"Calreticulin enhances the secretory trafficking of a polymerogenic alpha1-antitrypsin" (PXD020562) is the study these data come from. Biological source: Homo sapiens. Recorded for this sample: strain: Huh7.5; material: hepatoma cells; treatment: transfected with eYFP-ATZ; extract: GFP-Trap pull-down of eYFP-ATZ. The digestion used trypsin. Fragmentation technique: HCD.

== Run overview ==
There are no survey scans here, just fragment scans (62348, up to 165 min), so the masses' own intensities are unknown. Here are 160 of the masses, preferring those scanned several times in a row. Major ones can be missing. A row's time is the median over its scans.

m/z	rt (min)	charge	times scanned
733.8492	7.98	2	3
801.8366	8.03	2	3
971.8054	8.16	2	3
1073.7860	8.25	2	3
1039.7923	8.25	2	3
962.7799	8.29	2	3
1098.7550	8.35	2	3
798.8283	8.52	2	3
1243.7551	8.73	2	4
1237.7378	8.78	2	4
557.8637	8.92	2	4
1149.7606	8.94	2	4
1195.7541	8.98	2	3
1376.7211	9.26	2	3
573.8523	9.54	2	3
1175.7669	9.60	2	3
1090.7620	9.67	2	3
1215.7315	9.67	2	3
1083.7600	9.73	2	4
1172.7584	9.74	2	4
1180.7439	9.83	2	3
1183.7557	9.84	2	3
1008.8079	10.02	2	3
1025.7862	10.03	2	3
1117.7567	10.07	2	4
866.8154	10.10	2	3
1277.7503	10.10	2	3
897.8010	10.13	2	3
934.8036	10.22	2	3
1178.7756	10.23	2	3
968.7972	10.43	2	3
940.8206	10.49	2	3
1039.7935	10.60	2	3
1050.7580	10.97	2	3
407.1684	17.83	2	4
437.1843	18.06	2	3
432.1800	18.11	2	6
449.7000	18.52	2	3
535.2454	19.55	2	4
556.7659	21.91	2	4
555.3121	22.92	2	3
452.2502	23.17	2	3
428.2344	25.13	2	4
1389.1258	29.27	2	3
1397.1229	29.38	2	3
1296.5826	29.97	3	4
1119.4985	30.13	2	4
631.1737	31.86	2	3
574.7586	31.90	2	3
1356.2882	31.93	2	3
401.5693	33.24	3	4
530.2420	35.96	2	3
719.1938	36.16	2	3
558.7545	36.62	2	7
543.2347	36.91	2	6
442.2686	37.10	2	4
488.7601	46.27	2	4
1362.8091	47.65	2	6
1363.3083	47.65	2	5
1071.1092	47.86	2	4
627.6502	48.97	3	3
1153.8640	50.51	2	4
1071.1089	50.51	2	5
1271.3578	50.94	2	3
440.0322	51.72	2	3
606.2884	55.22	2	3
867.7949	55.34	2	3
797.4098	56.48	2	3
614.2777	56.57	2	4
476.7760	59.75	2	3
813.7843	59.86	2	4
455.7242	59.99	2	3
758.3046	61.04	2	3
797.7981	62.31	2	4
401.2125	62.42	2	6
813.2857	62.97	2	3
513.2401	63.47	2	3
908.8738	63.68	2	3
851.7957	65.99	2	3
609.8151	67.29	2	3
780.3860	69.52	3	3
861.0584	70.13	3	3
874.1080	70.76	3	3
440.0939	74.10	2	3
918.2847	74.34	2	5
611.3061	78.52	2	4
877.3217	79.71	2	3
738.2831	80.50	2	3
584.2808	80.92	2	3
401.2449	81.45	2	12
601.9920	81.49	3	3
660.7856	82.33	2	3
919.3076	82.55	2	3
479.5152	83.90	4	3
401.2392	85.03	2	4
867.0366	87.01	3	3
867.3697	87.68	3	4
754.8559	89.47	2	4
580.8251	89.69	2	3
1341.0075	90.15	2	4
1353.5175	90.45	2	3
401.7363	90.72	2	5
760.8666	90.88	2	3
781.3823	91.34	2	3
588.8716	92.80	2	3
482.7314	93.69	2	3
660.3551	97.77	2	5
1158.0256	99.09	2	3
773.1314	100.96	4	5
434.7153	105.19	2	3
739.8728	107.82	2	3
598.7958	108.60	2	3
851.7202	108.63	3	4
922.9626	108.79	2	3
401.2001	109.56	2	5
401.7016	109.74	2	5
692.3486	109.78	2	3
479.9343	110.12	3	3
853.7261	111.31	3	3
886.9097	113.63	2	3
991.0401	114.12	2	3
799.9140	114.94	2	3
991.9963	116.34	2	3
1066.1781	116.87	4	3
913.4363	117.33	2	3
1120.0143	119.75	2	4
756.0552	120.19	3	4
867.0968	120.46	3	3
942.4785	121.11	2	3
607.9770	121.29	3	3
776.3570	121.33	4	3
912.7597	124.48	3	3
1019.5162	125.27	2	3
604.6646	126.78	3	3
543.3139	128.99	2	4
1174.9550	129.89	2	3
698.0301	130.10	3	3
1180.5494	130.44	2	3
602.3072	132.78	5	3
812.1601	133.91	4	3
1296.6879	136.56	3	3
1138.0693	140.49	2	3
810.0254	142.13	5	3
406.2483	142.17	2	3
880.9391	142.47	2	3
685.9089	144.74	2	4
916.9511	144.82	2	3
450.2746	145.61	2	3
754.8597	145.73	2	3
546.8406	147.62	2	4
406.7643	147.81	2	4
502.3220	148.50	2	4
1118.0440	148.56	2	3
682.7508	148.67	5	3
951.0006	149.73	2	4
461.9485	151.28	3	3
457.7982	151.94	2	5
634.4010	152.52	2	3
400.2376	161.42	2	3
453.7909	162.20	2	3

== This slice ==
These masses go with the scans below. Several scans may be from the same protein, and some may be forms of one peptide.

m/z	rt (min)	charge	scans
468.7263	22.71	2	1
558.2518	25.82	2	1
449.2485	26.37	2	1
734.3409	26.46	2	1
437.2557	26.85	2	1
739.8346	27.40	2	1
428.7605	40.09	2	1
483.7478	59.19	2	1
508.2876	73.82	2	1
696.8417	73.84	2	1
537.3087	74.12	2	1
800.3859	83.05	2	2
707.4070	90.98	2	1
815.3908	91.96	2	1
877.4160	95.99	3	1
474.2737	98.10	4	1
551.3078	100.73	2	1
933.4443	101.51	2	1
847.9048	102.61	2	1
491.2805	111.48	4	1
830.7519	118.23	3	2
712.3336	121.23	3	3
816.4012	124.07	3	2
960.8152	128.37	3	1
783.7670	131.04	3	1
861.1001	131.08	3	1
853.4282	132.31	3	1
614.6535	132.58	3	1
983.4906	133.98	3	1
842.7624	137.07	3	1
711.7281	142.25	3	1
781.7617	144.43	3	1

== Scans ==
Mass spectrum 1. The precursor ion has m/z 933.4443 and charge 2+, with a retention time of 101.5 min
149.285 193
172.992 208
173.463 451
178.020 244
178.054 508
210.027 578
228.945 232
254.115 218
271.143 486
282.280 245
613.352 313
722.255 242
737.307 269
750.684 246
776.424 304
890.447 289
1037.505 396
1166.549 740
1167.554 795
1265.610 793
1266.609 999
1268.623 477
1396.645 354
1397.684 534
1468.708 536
Peptide call: NGVQAMVEFDSVQSAQR
ID confidence: 90%
Source protein: Heterogeneous nuclear ribonucleoprotein L (HNRNPL, P14866)
Identified fragments:
ion	m/z
b_3-NH3+	254.115
b_3+	271.143
y_8+	890.447
y_9+	1037.505
y_10+	1166.549
y_10+ isotope	1167.554
y_11+	1265.610
y_11+ isotope	1266.609
y_12+	1396.645

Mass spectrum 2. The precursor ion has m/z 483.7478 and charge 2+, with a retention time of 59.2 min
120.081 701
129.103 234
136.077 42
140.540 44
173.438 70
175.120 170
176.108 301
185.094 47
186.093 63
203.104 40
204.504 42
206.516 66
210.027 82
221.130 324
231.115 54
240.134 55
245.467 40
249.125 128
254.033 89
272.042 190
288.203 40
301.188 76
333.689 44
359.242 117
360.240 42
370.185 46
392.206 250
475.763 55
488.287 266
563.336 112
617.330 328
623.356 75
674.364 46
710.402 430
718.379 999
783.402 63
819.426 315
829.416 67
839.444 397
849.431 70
Peptide call: FTTEEALR
ID confidence: 99%
Source protein: Serine/threonine-protein kinase Chk2 (CHEK2, O96017)
Identified fragments:
ion	m/z
Imm-F	120.081
y_1+	175.120
int TT-H2O	185.094
int TT	203.104
a_2+	221.130
b_2-H2O+	231.115
b_2+	249.125
y_2+	288.203
y_3+	359.242
y_4+	488.287
y_5+	617.330
y_6+	718.379
y_7+	819.426

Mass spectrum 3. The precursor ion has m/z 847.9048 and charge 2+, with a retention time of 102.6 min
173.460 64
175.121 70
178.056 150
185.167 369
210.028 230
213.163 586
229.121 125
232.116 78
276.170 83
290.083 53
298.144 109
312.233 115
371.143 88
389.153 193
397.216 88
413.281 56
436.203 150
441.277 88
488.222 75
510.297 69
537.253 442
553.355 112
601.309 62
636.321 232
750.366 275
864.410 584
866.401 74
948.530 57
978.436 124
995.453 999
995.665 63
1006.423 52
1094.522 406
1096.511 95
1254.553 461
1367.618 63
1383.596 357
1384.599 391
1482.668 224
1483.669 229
Peptide call: LVVEC(cam)VMNNVTC(cam)TR
ID confidence: 99%
Source protein: Fatty acid-binding protein 5 (FABP5, Q01469)
Identified fragments:
ion	m/z
y_1+	175.121
a_2+	185.167
b_2+	213.163
int VE	229.121
y_2+	276.170
int EC(cam)	290.083
b_3+	312.233
int VEC(cam)-H2O	371.143
int VEC(cam)	389.153
a_4+	413.281
y_3+	436.203
b_4+	441.277
int VVEC(cam)	488.222
y_4+	537.253
b_5+	601.309
y_5+	636.321
y_6+	750.366
y_7+	864.410
y_8+	995.453
y_9+	1094.522
y_10+	1254.553
y_11+	1383.596
y_11+ isotope	1384.599
y_12+	1482.668
y_12+ isotope	1483.669

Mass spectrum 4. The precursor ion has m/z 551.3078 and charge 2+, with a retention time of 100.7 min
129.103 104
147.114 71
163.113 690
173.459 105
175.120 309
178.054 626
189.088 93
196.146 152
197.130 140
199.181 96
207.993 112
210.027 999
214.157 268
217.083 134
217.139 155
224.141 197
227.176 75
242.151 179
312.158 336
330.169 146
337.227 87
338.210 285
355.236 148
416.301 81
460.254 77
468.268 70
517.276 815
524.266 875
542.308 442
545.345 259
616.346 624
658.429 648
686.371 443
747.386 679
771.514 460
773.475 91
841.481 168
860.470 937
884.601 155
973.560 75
Peptide call: QLLMVGGLDR
ID confidence: 99%
Source protein: Aspartate--tRNA ligase, mitochondrial (DARS2, Q6PI48)
Identified fragments:
ion	m/z
y_1+	175.120
int LL-CO	199.181
a_2+	214.157
b_2-H2O+	224.141
int LL	227.176
b_2+	242.151
b_3-H2O+	337.227
b_3-NH3+	338.210
b_3+	355.236
y_4+	460.254
b_4-H2O+	468.268
y_5+	517.276
precursor-H2O++	542.308
y_6+	616.346
y_7+	747.386
y_8+	860.470
y_9+	973.560

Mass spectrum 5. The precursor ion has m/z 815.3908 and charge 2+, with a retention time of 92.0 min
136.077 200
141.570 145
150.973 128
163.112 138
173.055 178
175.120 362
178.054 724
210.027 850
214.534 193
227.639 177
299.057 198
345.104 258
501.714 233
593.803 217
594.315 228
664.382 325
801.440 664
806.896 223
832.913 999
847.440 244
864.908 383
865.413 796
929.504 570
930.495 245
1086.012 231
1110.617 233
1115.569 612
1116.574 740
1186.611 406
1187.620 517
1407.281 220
Peptide call: GDGDVAWQHTQLFR
ID confidence: 99%
Source protein: Peptide-N(4)-(N-acetyl-beta-glucosaminyl)asparagine amidase (NGLY1, Q96IV0)
Identified fragments:
ion	m/z
b_2+	173.055
y_1+	175.120
b_4+	345.104
y_9++	593.803
y_5+	664.382
y_6+	801.440
y_7+	929.504
y_8+	1115.569
y_8+ isotope	1116.574
y_9+	1186.611
y_9+ isotope	1187.620

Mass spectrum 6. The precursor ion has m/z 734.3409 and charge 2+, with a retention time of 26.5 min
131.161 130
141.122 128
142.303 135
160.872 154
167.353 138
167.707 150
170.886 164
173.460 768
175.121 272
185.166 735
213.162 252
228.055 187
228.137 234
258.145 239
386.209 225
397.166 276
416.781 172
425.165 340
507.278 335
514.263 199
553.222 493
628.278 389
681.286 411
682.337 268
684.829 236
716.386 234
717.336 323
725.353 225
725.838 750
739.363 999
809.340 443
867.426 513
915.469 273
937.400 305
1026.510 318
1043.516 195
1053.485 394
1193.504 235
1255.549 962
Peptide call: (ac)-MNHQQQQQQQK
ID confidence: 99%
Source protein: Ubiquitin carboxyl-terminal hydrolase 7 (USP7, Q93009)
Identified fragments:
ion	m/z
y_2-NH3+	258.145
y_3-NH3+	386.209
a_3+	397.166
b_3+	425.165
y_4-NH3+	514.263
b_4+	553.222
b_5+	681.286
precursor-H2O++	725.353
precursor-NH3++	725.838
b_6+	809.340
y_7+	915.469
b_7+	937.400
y_8-NH3+	1026.510
y_8+	1043.516
b_9+	1193.504

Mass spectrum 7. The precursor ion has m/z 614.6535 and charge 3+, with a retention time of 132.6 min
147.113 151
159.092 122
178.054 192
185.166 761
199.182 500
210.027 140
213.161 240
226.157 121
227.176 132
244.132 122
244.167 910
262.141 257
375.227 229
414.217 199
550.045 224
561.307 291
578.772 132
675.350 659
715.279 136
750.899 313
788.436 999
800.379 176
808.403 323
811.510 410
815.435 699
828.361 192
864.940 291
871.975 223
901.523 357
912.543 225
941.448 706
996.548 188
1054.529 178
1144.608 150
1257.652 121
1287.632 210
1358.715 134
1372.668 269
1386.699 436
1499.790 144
Peptide call: ILDK(cr)C(cam)NEIINWLDK
ID confidence: 55%
Source protein: Heat shock cognate 71 kDa protein (HSPA8, P11142), if the peptide is right
Identified fragments:
ion	m/z
y_1+	147.113
Imm-W	159.092
a_2+	199.182
b_2+	227.176
y_2-H2O+	244.132
y_2+	262.141
y_3+	375.227
int INW	414.217
y_4+	561.307
y_5+	675.350
y_6+	788.436
y_12++	808.403
y_13++	864.940
y_7+	901.523
b_7+	941.448
b_8+	1054.529
y_9+	1144.608

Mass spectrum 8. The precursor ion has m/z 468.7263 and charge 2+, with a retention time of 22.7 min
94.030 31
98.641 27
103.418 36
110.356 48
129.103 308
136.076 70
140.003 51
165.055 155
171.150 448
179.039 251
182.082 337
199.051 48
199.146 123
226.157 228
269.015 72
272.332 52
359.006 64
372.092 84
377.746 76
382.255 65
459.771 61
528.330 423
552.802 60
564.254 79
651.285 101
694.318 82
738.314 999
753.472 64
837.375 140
Peptide call: VVSSC(cam)QEK
ID confidence: 99%
Source protein: Cation-independent mannose-6-phosphate receptor (IGF2R, P11717)
Identified fragments:
ion	m/z
y_1-H2O+	129.103
a_2+	171.150
b_2+	199.146
y_4+	564.254
y_5+	651.285
y_6+	738.314
y_7+	837.375

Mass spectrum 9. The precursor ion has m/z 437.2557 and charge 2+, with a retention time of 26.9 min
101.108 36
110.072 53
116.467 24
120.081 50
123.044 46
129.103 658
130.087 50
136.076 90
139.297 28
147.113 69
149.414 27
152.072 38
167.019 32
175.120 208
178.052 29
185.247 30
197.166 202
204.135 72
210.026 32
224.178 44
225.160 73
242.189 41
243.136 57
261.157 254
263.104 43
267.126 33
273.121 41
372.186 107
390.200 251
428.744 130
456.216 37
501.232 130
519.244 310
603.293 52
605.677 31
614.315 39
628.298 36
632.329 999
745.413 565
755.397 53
Peptide call: KLIEENK
ID confidence: 50%
Runners-up: KILEENK (50%)
Mass alone cannot separate the I and L versions.
Source protein: Uveal autoantigen with coiled-coil domains and ankyrin repeats (UACA, Q9BZF9) (or a close relative)
Identified fragments, taking the likeliest candidate:
ion	m/z
a_1+	101.108
y_1-H2O+	129.103
y_1-NH3+	130.087
y_1+	147.113
b_2-H2O+	224.178
b_2-NH3+	225.160
b_2+	242.189
int IE	243.136
y_2+	261.157
y_3-H2O+	372.186
y_3+	390.200
precursor-NH3++	428.744
y_4-H2O+	501.232
y_4+	519.244
y_5-H2O+	614.315
y_5+	632.329
y_6+	745.413

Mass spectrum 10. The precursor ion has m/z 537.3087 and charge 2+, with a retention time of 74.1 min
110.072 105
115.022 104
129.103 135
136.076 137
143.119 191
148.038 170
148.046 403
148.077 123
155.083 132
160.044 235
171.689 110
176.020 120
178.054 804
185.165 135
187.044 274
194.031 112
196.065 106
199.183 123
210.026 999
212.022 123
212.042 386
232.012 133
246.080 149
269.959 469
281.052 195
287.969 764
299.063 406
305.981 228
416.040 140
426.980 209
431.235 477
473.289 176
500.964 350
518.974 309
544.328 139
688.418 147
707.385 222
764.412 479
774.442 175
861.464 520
Peptide call: LVPGYAGLQR
ID confidence: 99%
Source protein: CMP-N-acetylneuraminate-beta-galactosamide-alpha-2,3-sialyltransferase 2 (ST3GAL2, Q16842)
Identified fragments:
ion	m/z
Imm-Y	136.076
a_2+	185.165
y_8++	431.235
y_4+	473.289
y_5+	544.328
y_6+	707.385
y_7+	764.412
y_8+	861.464

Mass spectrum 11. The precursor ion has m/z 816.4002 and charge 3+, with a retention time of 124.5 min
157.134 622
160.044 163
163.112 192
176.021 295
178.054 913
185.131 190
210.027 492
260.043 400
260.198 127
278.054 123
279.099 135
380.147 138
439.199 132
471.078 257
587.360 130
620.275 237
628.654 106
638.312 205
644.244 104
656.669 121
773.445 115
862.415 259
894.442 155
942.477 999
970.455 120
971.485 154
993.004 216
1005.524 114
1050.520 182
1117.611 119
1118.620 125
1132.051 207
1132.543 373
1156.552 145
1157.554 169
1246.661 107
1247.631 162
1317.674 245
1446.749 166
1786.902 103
Peptide call: no reliable match

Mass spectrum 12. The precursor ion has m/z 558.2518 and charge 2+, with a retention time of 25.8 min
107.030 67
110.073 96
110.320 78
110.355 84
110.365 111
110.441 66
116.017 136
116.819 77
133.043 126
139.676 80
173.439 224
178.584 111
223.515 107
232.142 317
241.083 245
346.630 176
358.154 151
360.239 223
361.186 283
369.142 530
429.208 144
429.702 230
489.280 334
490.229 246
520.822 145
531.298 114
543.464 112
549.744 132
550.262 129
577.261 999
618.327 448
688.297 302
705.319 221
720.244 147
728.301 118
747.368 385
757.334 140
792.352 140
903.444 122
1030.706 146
Peptide call: (pyro)-QEQEEEGRK
ID confidence: 99%
Source protein: Cytosolic acyl coenzyme A thioester hydrolase (ACOT7, O00154)
Identified fragments:
ion	m/z
b_2+	241.083
y_3+	360.239
b_3+	369.142
y_7-H2O++	429.208
y_7-NH3++	429.702
y_4+	489.280
precursor-NH3++	549.744
y_5+	618.327
y_6+	747.368

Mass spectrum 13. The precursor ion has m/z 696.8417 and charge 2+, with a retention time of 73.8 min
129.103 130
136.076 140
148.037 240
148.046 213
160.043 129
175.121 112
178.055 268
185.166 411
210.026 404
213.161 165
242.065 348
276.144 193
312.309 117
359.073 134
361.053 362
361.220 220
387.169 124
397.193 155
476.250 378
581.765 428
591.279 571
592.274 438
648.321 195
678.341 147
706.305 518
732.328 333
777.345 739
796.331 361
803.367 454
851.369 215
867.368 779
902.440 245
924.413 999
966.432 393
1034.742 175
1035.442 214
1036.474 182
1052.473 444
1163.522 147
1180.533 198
Peptide call: VLQQFADN(deam)DVSR
ID confidence: 99%
Source protein: Peroxisomal multifunctional enzyme type 2 (HSD17B4, P51659)
Identified fragments:
ion	m/z
y_1+	175.121
a_2+	185.166
b_2+	213.161
y_3+	361.220
y_4+	476.250
y_10-H2O++	581.765
y_5+	591.279
y_6+	706.305
y_7+	777.345
y_8+	924.413
y_9-NH3+	1035.442
y_9+	1052.473
y_10+	1180.533

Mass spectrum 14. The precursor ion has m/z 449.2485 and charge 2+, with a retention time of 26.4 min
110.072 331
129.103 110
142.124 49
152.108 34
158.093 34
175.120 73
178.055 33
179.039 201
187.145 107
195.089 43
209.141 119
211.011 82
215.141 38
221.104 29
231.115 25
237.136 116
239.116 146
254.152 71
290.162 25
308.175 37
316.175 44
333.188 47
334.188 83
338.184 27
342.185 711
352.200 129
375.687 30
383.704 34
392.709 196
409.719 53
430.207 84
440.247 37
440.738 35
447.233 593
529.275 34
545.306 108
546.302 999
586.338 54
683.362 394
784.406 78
Peptide call: LTHVNTGR
ID confidence: 99%
Source protein: Stromal cell-derived factor 2 (SDF2, Q99470)
Identified fragments:
ion	m/z
Imm-H	110.072
y_1-NH3+	158.093
y_1+	175.120
a_2+	187.145
int HV-CO	209.141
b_2+	215.141
int TH-H2O	221.104
int HV	237.136
int TH	239.116
y_3+	333.188
b_3-H2O+	334.188
int THV	338.184
y_6++	342.185
b_3+	352.200
y_7-H2O++	383.704
y_7++	392.709
y_4-NH3+	430.207
precursor-H2O++	440.247
precursor-NH3++	440.738
y_4+	447.233
y_5-NH3+	529.275
y_5+	546.302
y_6+	683.362
y_7+	784.406

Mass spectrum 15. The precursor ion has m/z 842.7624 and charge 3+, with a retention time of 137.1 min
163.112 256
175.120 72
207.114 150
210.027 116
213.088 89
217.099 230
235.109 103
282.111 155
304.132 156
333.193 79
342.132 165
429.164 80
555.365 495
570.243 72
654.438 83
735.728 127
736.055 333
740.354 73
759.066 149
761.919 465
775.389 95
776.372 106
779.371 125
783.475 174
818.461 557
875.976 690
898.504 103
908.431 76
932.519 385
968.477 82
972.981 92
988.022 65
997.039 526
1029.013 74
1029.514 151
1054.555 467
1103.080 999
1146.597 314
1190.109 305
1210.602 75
Peptide call: FSSPDEIDLPRELEDEVPILGR
ID confidence: 99%
Source protein: Transport and Golgi organization protein 1 homolog (MIA3, Q5JRA6)
Identified fragments:
ion	m/z
y_1+	175.120
a_2+	207.114
int PD	213.088
b_2-H2O+	217.099
b_2+	235.109
b_3-H2O+	304.132
int PDE	342.132
int SPDE	429.164
y_5+	555.365
int PDEID	570.243
y_6+	654.438
y_13++	761.919
y_7+	783.475
y_14++	818.461
y_15++	875.976
y_8+	898.504
y_16++	932.519
y_17++	997.039
y_18++	1054.555
y_19++	1103.080
y_20++	1146.597
y_21++	1190.109

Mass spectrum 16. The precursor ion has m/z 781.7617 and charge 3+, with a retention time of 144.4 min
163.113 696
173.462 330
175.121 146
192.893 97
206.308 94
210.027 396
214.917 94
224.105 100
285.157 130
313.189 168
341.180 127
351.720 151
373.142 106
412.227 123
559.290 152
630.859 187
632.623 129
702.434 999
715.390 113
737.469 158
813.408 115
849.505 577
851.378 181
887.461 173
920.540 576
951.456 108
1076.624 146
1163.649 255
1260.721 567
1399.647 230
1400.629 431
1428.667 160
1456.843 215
Peptide call: DTSSVAVNLPVPSGVAFPAVFLR
ID confidence: 90%
Source protein: RNA polymerase II-associated protein 1 (RPAP1, Q9BWH6)
Identified fragments:
ion	m/z
y_1+	175.121
int AVN	285.157
y_6++	351.720
b_4-H2O+	373.142
int PSGVAF	559.290
y_12++	630.859
y_6+	702.434
y_7+	849.505
b_9+	887.461
y_8+	920.540
y_10+	1076.624
y_11+	1163.649
y_12+	1260.721
y_14+	1456.843

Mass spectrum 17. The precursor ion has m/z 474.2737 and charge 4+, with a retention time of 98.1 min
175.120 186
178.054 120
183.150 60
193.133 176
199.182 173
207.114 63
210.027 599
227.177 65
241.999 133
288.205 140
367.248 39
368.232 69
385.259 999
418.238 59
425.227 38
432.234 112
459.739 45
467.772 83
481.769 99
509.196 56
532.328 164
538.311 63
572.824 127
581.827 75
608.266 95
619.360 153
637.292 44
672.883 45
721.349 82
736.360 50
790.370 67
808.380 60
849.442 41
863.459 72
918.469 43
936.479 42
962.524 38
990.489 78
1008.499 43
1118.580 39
Peptide call: IIKPC(cam)NHVLSLSFPIR
ID confidence: 99%
Source protein: Glutamate dehydrogenase 1, mitochondrial (GLUD1, P00367) (or a close relative)
Identified fragments:
ion	m/z
y_1+	175.120
y_3++	193.133
a_2+	199.182
b_2+	227.177
y_2+	288.205
y_3-H2O+	367.248
y_3-NH3+	368.232
y_3+	385.259
b_7++	432.234
b_8++	481.769
int PC(cam)NH	509.196
y_4+	532.328
b_9++	538.311
b_10-H2O++	572.824
b_10++	581.827
int PC(cam)NHV	608.266
y_5+	619.360
b_12-H2O++	672.883
int PC(cam)NHVL	721.349
b_7+	863.459
b_8+	962.524

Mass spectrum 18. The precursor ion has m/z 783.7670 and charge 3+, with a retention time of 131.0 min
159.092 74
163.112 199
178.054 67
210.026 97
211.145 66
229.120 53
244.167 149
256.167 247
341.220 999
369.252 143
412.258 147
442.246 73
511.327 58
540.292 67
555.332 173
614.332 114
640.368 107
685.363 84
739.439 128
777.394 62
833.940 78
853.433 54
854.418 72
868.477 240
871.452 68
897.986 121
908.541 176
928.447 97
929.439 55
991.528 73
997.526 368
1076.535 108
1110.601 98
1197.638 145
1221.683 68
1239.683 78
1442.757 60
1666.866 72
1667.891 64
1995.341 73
Peptide call: AAILWKPGAPFSIEEVEVAPPK
ID confidence: 99%
Source protein: Alcohol dehydrogenase 6 (ADH6, P28332)
Identified fragments:
ion	m/z
Imm-W	159.092
int EV	229.120
y_2+	244.167
b_3+	256.167
y_3+	341.220
b_4+	369.252
y_4+	412.258
y_5+	511.327
b_5+	555.332
y_6+	640.368
y_7+	739.439
y_16++	833.940
y_8+	868.477
y_17++	897.986
b_9+	908.541
y_9+	997.526
y_10+	1110.601
y_11+	1197.638
b_12-H2O+	1221.683
b_12+	1239.683
y_16+	1666.866

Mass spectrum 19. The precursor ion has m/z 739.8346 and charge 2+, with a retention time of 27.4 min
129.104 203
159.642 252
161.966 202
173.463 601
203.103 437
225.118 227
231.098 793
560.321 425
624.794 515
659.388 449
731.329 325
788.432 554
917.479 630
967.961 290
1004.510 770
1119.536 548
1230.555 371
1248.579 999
Peptide call: TEEDSEEVREQK
ID confidence: 99%
Source protein: Hsp90 co-chaperone Cdc37 (CDC37, Q16543)
Identified fragments:
ion	m/z
y_1-H2O+	129.104
a_2+	203.103
b_2+	231.098
y_4+	560.321
y_10++	624.794
y_5+	659.388
precursor-NH3++	731.329
y_6+	788.432
y_7+	917.479
y_8+	1004.510
y_9+	1119.536
y_10+	1248.579

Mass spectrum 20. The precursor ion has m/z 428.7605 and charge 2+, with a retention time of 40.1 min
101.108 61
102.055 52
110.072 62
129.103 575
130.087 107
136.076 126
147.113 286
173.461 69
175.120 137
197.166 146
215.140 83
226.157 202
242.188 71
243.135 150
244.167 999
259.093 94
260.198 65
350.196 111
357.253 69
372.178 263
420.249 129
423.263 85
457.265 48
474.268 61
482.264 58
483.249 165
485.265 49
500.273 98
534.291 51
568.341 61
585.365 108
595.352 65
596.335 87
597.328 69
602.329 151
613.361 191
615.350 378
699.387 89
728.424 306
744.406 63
Peptide call: KLEEIPK
ID confidence: 99%
Source protein: 26S proteasome non-ATPase regulatory subunit 12 (PSMD12, O00232)
Identified fragments:
ion	m/z
a_1+	101.108
Imm-E	102.055
y_1-H2O+	129.103
y_1-NH3+	130.087
y_1+	147.113
int LE-CO	215.140
y_2-H2O+	226.157
b_2+	242.188
int LE	243.135
y_2+	244.167
int EE	259.093
y_3+	357.253
int LEE	372.178
precursor-NH3++	420.249
b_4-H2O+	482.264
b_4-NH3+	483.249
int LEEI	485.265
b_4+	500.273
a_5+	585.365
b_5-H2O+	595.352
b_5-NH3+	596.335
y_5-H2O+	597.328
b_5+	613.361
y_6+	728.424

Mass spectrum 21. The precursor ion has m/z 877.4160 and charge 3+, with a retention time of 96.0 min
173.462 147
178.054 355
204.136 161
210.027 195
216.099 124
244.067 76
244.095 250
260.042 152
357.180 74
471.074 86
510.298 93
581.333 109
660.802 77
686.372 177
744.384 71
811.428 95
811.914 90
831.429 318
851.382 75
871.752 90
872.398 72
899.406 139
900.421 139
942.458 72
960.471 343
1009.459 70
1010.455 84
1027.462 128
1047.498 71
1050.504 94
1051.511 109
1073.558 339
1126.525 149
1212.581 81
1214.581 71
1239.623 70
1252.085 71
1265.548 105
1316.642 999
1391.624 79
Peptide call: none found

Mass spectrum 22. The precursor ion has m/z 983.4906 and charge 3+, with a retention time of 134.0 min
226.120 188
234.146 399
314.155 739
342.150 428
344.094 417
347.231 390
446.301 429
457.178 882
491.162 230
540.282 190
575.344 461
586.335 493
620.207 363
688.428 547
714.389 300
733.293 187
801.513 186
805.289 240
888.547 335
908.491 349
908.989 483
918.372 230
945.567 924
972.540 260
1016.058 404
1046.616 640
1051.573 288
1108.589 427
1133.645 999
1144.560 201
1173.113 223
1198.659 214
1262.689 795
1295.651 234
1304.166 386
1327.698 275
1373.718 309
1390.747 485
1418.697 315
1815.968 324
Peptide call: none found

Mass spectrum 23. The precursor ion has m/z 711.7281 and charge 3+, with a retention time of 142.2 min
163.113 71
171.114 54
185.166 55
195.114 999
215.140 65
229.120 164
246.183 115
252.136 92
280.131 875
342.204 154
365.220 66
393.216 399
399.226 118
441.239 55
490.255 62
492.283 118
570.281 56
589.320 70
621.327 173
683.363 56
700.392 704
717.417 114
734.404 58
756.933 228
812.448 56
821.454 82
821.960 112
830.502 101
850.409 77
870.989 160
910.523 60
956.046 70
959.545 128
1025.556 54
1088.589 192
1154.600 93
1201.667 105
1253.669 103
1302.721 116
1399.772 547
Peptide call: unidentified

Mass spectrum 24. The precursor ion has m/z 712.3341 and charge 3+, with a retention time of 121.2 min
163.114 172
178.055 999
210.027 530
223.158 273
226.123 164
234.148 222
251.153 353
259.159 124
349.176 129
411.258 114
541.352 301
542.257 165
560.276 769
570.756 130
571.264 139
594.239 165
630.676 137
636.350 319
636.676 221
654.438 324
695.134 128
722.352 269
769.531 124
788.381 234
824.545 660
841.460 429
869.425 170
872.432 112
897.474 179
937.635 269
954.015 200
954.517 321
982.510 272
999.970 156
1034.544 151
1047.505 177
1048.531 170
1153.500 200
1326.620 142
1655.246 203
Peptide call: none found

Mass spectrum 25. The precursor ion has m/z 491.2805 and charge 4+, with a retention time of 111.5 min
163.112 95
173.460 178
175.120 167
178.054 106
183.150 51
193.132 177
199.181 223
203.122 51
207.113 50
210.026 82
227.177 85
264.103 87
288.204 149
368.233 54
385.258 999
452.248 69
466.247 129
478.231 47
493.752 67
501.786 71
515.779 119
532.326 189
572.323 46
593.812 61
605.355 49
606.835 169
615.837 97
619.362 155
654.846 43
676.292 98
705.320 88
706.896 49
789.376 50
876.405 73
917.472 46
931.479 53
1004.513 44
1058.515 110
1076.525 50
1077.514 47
Compared with scan 17, this peptide measures about 68.03 Da heavier. Shared peaks include scan 17's b_2+, y_1+, y_2+, y_3+, y_3++, y_4+ and y_5+. Shifted by that mass, divided by the ion's charge: scan 17's b_7+ to 931.479, b_7++ to 466.247, b_8++ to 515.779, b_9++ to 572.323, b_10++ to 615.837.
Peptide call: IIK(cr)PC(cam)NHVLSLSFPIR
ID confidence: 65%
Source protein: Glutamate dehydrogenase 1, mitochondrial (GLUD1, P00367) (or a close relative), if the peptide is right
Identified fragments:
ion	m/z
y_1+	175.120
y_3++	193.132
a_2+	199.181
b_2+	227.177
y_2+	288.204
y_3-NH3+	368.233
y_3+	385.258
b_7++	466.247
b_8++	515.779
y_4+	532.326
b_9++	572.323
b_10-H2O++	606.835
b_10++	615.837
y_5+	619.362
b_12-H2O++	706.896
b_7+	931.479

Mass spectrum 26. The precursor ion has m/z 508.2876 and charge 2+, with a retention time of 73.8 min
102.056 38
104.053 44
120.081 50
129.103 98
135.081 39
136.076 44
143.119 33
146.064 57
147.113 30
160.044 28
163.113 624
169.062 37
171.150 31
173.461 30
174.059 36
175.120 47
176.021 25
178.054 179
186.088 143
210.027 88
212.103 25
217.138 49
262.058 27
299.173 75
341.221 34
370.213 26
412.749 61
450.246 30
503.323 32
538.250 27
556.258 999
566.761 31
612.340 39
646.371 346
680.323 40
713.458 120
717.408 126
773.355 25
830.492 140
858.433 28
Peptide call: GQLAPVFQR
ID confidence: 99%
Source protein: Conserved oligomeric Golgi complex subunit 8 (COG8, Q96MW5)
Identified fragments:
ion	m/z
Imm-F	120.081
b_2-NH3+	169.062
y_1+	175.120
b_2+	186.088
b_3+	299.173
b_4+	370.213
y_3+	450.246
y_5+	646.371
y_6+	717.408
y_7+	830.492

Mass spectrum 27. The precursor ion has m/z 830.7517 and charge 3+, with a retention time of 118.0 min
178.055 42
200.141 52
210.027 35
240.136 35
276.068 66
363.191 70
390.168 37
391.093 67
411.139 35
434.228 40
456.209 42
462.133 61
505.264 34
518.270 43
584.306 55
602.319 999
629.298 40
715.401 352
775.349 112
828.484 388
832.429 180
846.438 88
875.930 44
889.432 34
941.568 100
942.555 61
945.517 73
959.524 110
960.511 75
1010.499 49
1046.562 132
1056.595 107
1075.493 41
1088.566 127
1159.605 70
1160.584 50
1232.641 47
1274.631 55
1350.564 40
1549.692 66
Peptide call: AKPYEGSILEADC(cam)DILIPAASEK
ID confidence: 99%
Source protein: Glutamate dehydrogenase 1, mitochondrial (GLUD1, P00367)
Identified fragments:
ion	m/z
b_2+	200.141
int PAA	240.136
int DC(cam)	276.068
y_3+	363.191
int PYE	390.168
int DC(cam)D	391.093
y_4+	434.228
int PAASE	456.209
int ADC(cam)D	462.133
y_5+	505.264
y_6-H2O+	584.306
y_6+	602.319
b_6-NH3+	629.298
y_7+	715.401
b_14++	775.349
y_8+	828.484
b_8+	846.438
y_9+	941.568
b_9+	959.524
y_10+	1056.595
b_10+	1088.566
b_11+	1159.605
b_12+	1274.631
b_14+	1549.692

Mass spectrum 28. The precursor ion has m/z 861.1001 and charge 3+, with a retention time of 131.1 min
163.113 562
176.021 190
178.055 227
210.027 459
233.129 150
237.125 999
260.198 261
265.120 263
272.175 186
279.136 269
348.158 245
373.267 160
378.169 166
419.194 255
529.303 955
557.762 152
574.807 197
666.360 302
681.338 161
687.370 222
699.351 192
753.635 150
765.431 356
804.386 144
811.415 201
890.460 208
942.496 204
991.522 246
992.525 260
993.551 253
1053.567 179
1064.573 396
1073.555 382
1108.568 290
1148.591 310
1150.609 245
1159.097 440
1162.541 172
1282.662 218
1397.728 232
Peptide call: TYTAYVDLEKDFAAEVVHPGDLK
ID confidence: 99%
Source protein: Tyrosine--tRNA ligase, cytoplasmic (YARS1, P54577)
Identified fragments:
ion	m/z
a_2+	237.125
y_2+	260.198
b_2+	265.120
b_3-H2O+	348.158
int YVD	378.169
b_4-H2O+	419.194
y_5+	529.303
y_6+	666.360
b_6-H2O+	681.338
y_13++	699.351
y_7+	765.431
y_18++	991.522
y_9+	993.551
y_10+	1064.573
y_20++	1108.568
y_21++	1159.097
y_12+	1282.662
y_13+	1397.728

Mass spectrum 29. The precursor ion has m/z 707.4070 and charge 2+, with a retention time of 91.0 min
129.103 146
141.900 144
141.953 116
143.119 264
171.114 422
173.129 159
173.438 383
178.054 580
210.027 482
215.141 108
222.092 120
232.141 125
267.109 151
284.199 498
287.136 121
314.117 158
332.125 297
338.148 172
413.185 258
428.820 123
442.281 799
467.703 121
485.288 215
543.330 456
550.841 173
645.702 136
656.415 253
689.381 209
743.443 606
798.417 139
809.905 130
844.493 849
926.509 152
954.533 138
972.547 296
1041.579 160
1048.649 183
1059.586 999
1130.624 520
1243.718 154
Peptide call: AVLASQTSLTPLGR
ID confidence: 99%
Source protein: Syntaxin-binding protein 4 (STXBP4, Q6ZWJ1)
Identified fragments:
ion	m/z
a_2+	143.119
b_2+	171.114
int LT	215.141
y_2+	232.141
b_3+	284.199
int ASQ	287.136
y_4+	442.281
y_5+	543.330
y_6+	656.415
y_7+	743.443
y_8+	844.493
b_10-H2O+	954.533
b_10+	972.547
y_10-H2O+	1041.579
y_10+	1059.586
y_11+	1130.624
y_12+	1243.718

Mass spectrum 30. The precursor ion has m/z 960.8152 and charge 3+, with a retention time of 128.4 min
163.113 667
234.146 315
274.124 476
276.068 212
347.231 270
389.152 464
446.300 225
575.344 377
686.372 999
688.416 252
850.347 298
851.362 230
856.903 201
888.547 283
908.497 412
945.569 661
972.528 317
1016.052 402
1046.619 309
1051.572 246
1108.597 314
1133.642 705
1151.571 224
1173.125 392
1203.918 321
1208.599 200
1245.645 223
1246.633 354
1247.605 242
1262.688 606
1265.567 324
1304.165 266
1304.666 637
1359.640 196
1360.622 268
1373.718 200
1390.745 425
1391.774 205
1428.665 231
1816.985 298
Peptide call: IC(cam)DFENASKPQSIQESTGSIIEVLSK
ID confidence: 99%
Source protein: Peroxisomal multifunctional enzyme type 2 (HSD17B4, P51659)
Identified fragments:
ion	m/z
y_2+	234.146
b_2+	274.124
int C(cam)D	276.068
y_3+	347.231
b_3+	389.152
y_4+	446.300
y_5+	575.344
y_6+	688.416
b_7+	850.347
y_8+	888.547
y_17++	908.497
y_9+	945.569
y_18++	972.528
y_19++	1016.052
y_10+	1046.619
y_20++	1051.572
y_21++	1108.597
y_11+	1133.642
y_22++	1173.125
y_12-NH3+	1245.645
y_23++	1246.633
y_12+	1262.688
y_24++	1304.165
y_24++ isotope	1304.666
y_13-NH3+	1373.718
y_13+	1390.745

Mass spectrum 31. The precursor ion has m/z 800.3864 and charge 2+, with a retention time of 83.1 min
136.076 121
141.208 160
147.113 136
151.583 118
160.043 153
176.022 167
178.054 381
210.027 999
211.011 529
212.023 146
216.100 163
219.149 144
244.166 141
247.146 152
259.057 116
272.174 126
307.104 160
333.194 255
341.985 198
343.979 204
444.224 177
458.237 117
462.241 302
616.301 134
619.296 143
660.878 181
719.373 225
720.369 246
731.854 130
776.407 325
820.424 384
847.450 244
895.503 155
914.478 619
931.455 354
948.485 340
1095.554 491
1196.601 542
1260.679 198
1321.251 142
Peptide call: TSSQTFQTGTVEWK
ID confidence: 99%
Source protein: Peptide-N(4)-(N-acetyl-beta-glucosaminyl)asparagine amidase (NGLY1, Q96IV0)
Identified fragments:
ion	m/z
y_1+	147.113
y_2+	333.194
y_3-H2O+	444.224
y_3+	462.241
y_6+	719.373
y_7+	820.424
y_8-NH3+	931.455
y_8+	948.485
y_9+	1095.554
y_10+	1196.601

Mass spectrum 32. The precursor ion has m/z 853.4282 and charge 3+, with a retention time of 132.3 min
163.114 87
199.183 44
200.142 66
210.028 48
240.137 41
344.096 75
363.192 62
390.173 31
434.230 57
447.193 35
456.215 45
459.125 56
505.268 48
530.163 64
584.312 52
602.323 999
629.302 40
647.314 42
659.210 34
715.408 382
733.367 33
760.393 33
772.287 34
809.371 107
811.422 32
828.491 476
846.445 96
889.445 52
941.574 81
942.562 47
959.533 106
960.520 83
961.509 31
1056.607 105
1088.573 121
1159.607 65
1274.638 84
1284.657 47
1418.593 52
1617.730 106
Peptide call: not identified

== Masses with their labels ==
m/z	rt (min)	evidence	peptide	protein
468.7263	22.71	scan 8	VVSSC(cam)QEK	IGF2R
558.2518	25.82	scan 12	(pyro)-QEQEEEGRK	ACOT7
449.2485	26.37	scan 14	LTHVNTGR	SDF2
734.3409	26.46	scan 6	(ac)-MNHQQQQQQQK	USP7
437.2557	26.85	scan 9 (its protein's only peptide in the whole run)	KLIEENK (I or L uncertain)	UACA (or a close relative) (rests on one peptide)
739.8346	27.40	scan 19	TEEDSEEVREQK	CDC37
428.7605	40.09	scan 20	KLEEIPK	PSMD12
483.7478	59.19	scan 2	FTTEEALR	CHEK2
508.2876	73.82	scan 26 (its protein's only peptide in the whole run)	GQLAPVFQR	COG8 (rests on one peptide)
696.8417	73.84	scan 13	VLQQFADN(deam)DVSR	HSD17B4
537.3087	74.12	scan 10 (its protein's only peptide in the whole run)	LVPGYAGLQR	ST3GAL2 (rests on one peptide)
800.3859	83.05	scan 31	TSSQTFQTGTVEWK	NGLY1
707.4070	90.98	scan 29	AVLASQTSLTPLGR	STXBP4
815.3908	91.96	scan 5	GDGDVAWQHTQLFR	NGLY1
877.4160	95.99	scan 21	unknown	-
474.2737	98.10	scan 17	IIKPC(cam)NHVLSLSFPIR	GLUD1 (or a close relative)
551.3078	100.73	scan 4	QLLMVGGLDR	DARS2
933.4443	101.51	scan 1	NGVQAMVEFDSVQSAQR	HNRNPL
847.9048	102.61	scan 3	LVVEC(cam)VMNNVTC(cam)TR	FABP5
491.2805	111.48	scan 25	IIK(cr)PC(cam)NHVLSLSFPIR (uncertain)	GLUD1 (or a close relative), if the peptide is right
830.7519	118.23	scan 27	AKPYEGSILEADC(cam)DILIPAASEK	GLUD1
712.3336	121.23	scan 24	unknown	-
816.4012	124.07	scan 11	unknown	-
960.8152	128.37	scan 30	IC(cam)DFENASKPQSIQESTGSIIEVLSK	HSD17B4
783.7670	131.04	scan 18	AAILWKPGAPFSIEEVEVAPPK	ADH6
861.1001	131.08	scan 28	TYTAYVDLEKDFAAEVVHPGDLK	YARS1
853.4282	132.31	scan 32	unknown	-
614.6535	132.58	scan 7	ILDK(cr)C(cam)NEIINWLDK (uncertain)	HSPA8, if the peptide is right
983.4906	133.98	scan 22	unknown	-
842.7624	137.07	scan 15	FSSPDEIDLPRELEDEVPILGR	MIA3
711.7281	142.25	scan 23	unknown	-
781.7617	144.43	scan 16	DTSSVAVNLPVPSGVAFPAVFLR	RPAP1

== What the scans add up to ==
- Scans 5 and 31: 2 peptides of Peptide-N(4)-(N-acetyl-beta-glucosaminyl)asparagine amidase (NGLY1, Q96IV0). These scans cover residues 571-584 and 621-634 of its 654 residues.
- Scans 13 and 30: 2 peptides of Peroxisomal multifunctional enzyme type 2 (HSD17B4, P51659). These scans cover residues 276-301 and 544-555 of its 736 residues.
- Scans 17 and 27: 2 peptides of Glutamate dehydrogenase 1, mitochondrial (GLUD1, P00367). These scans cover residues 108-123 and 364-386 of its 558 residues. 1 of the peptides could also come from a close relative. Scan 25 may belong here too.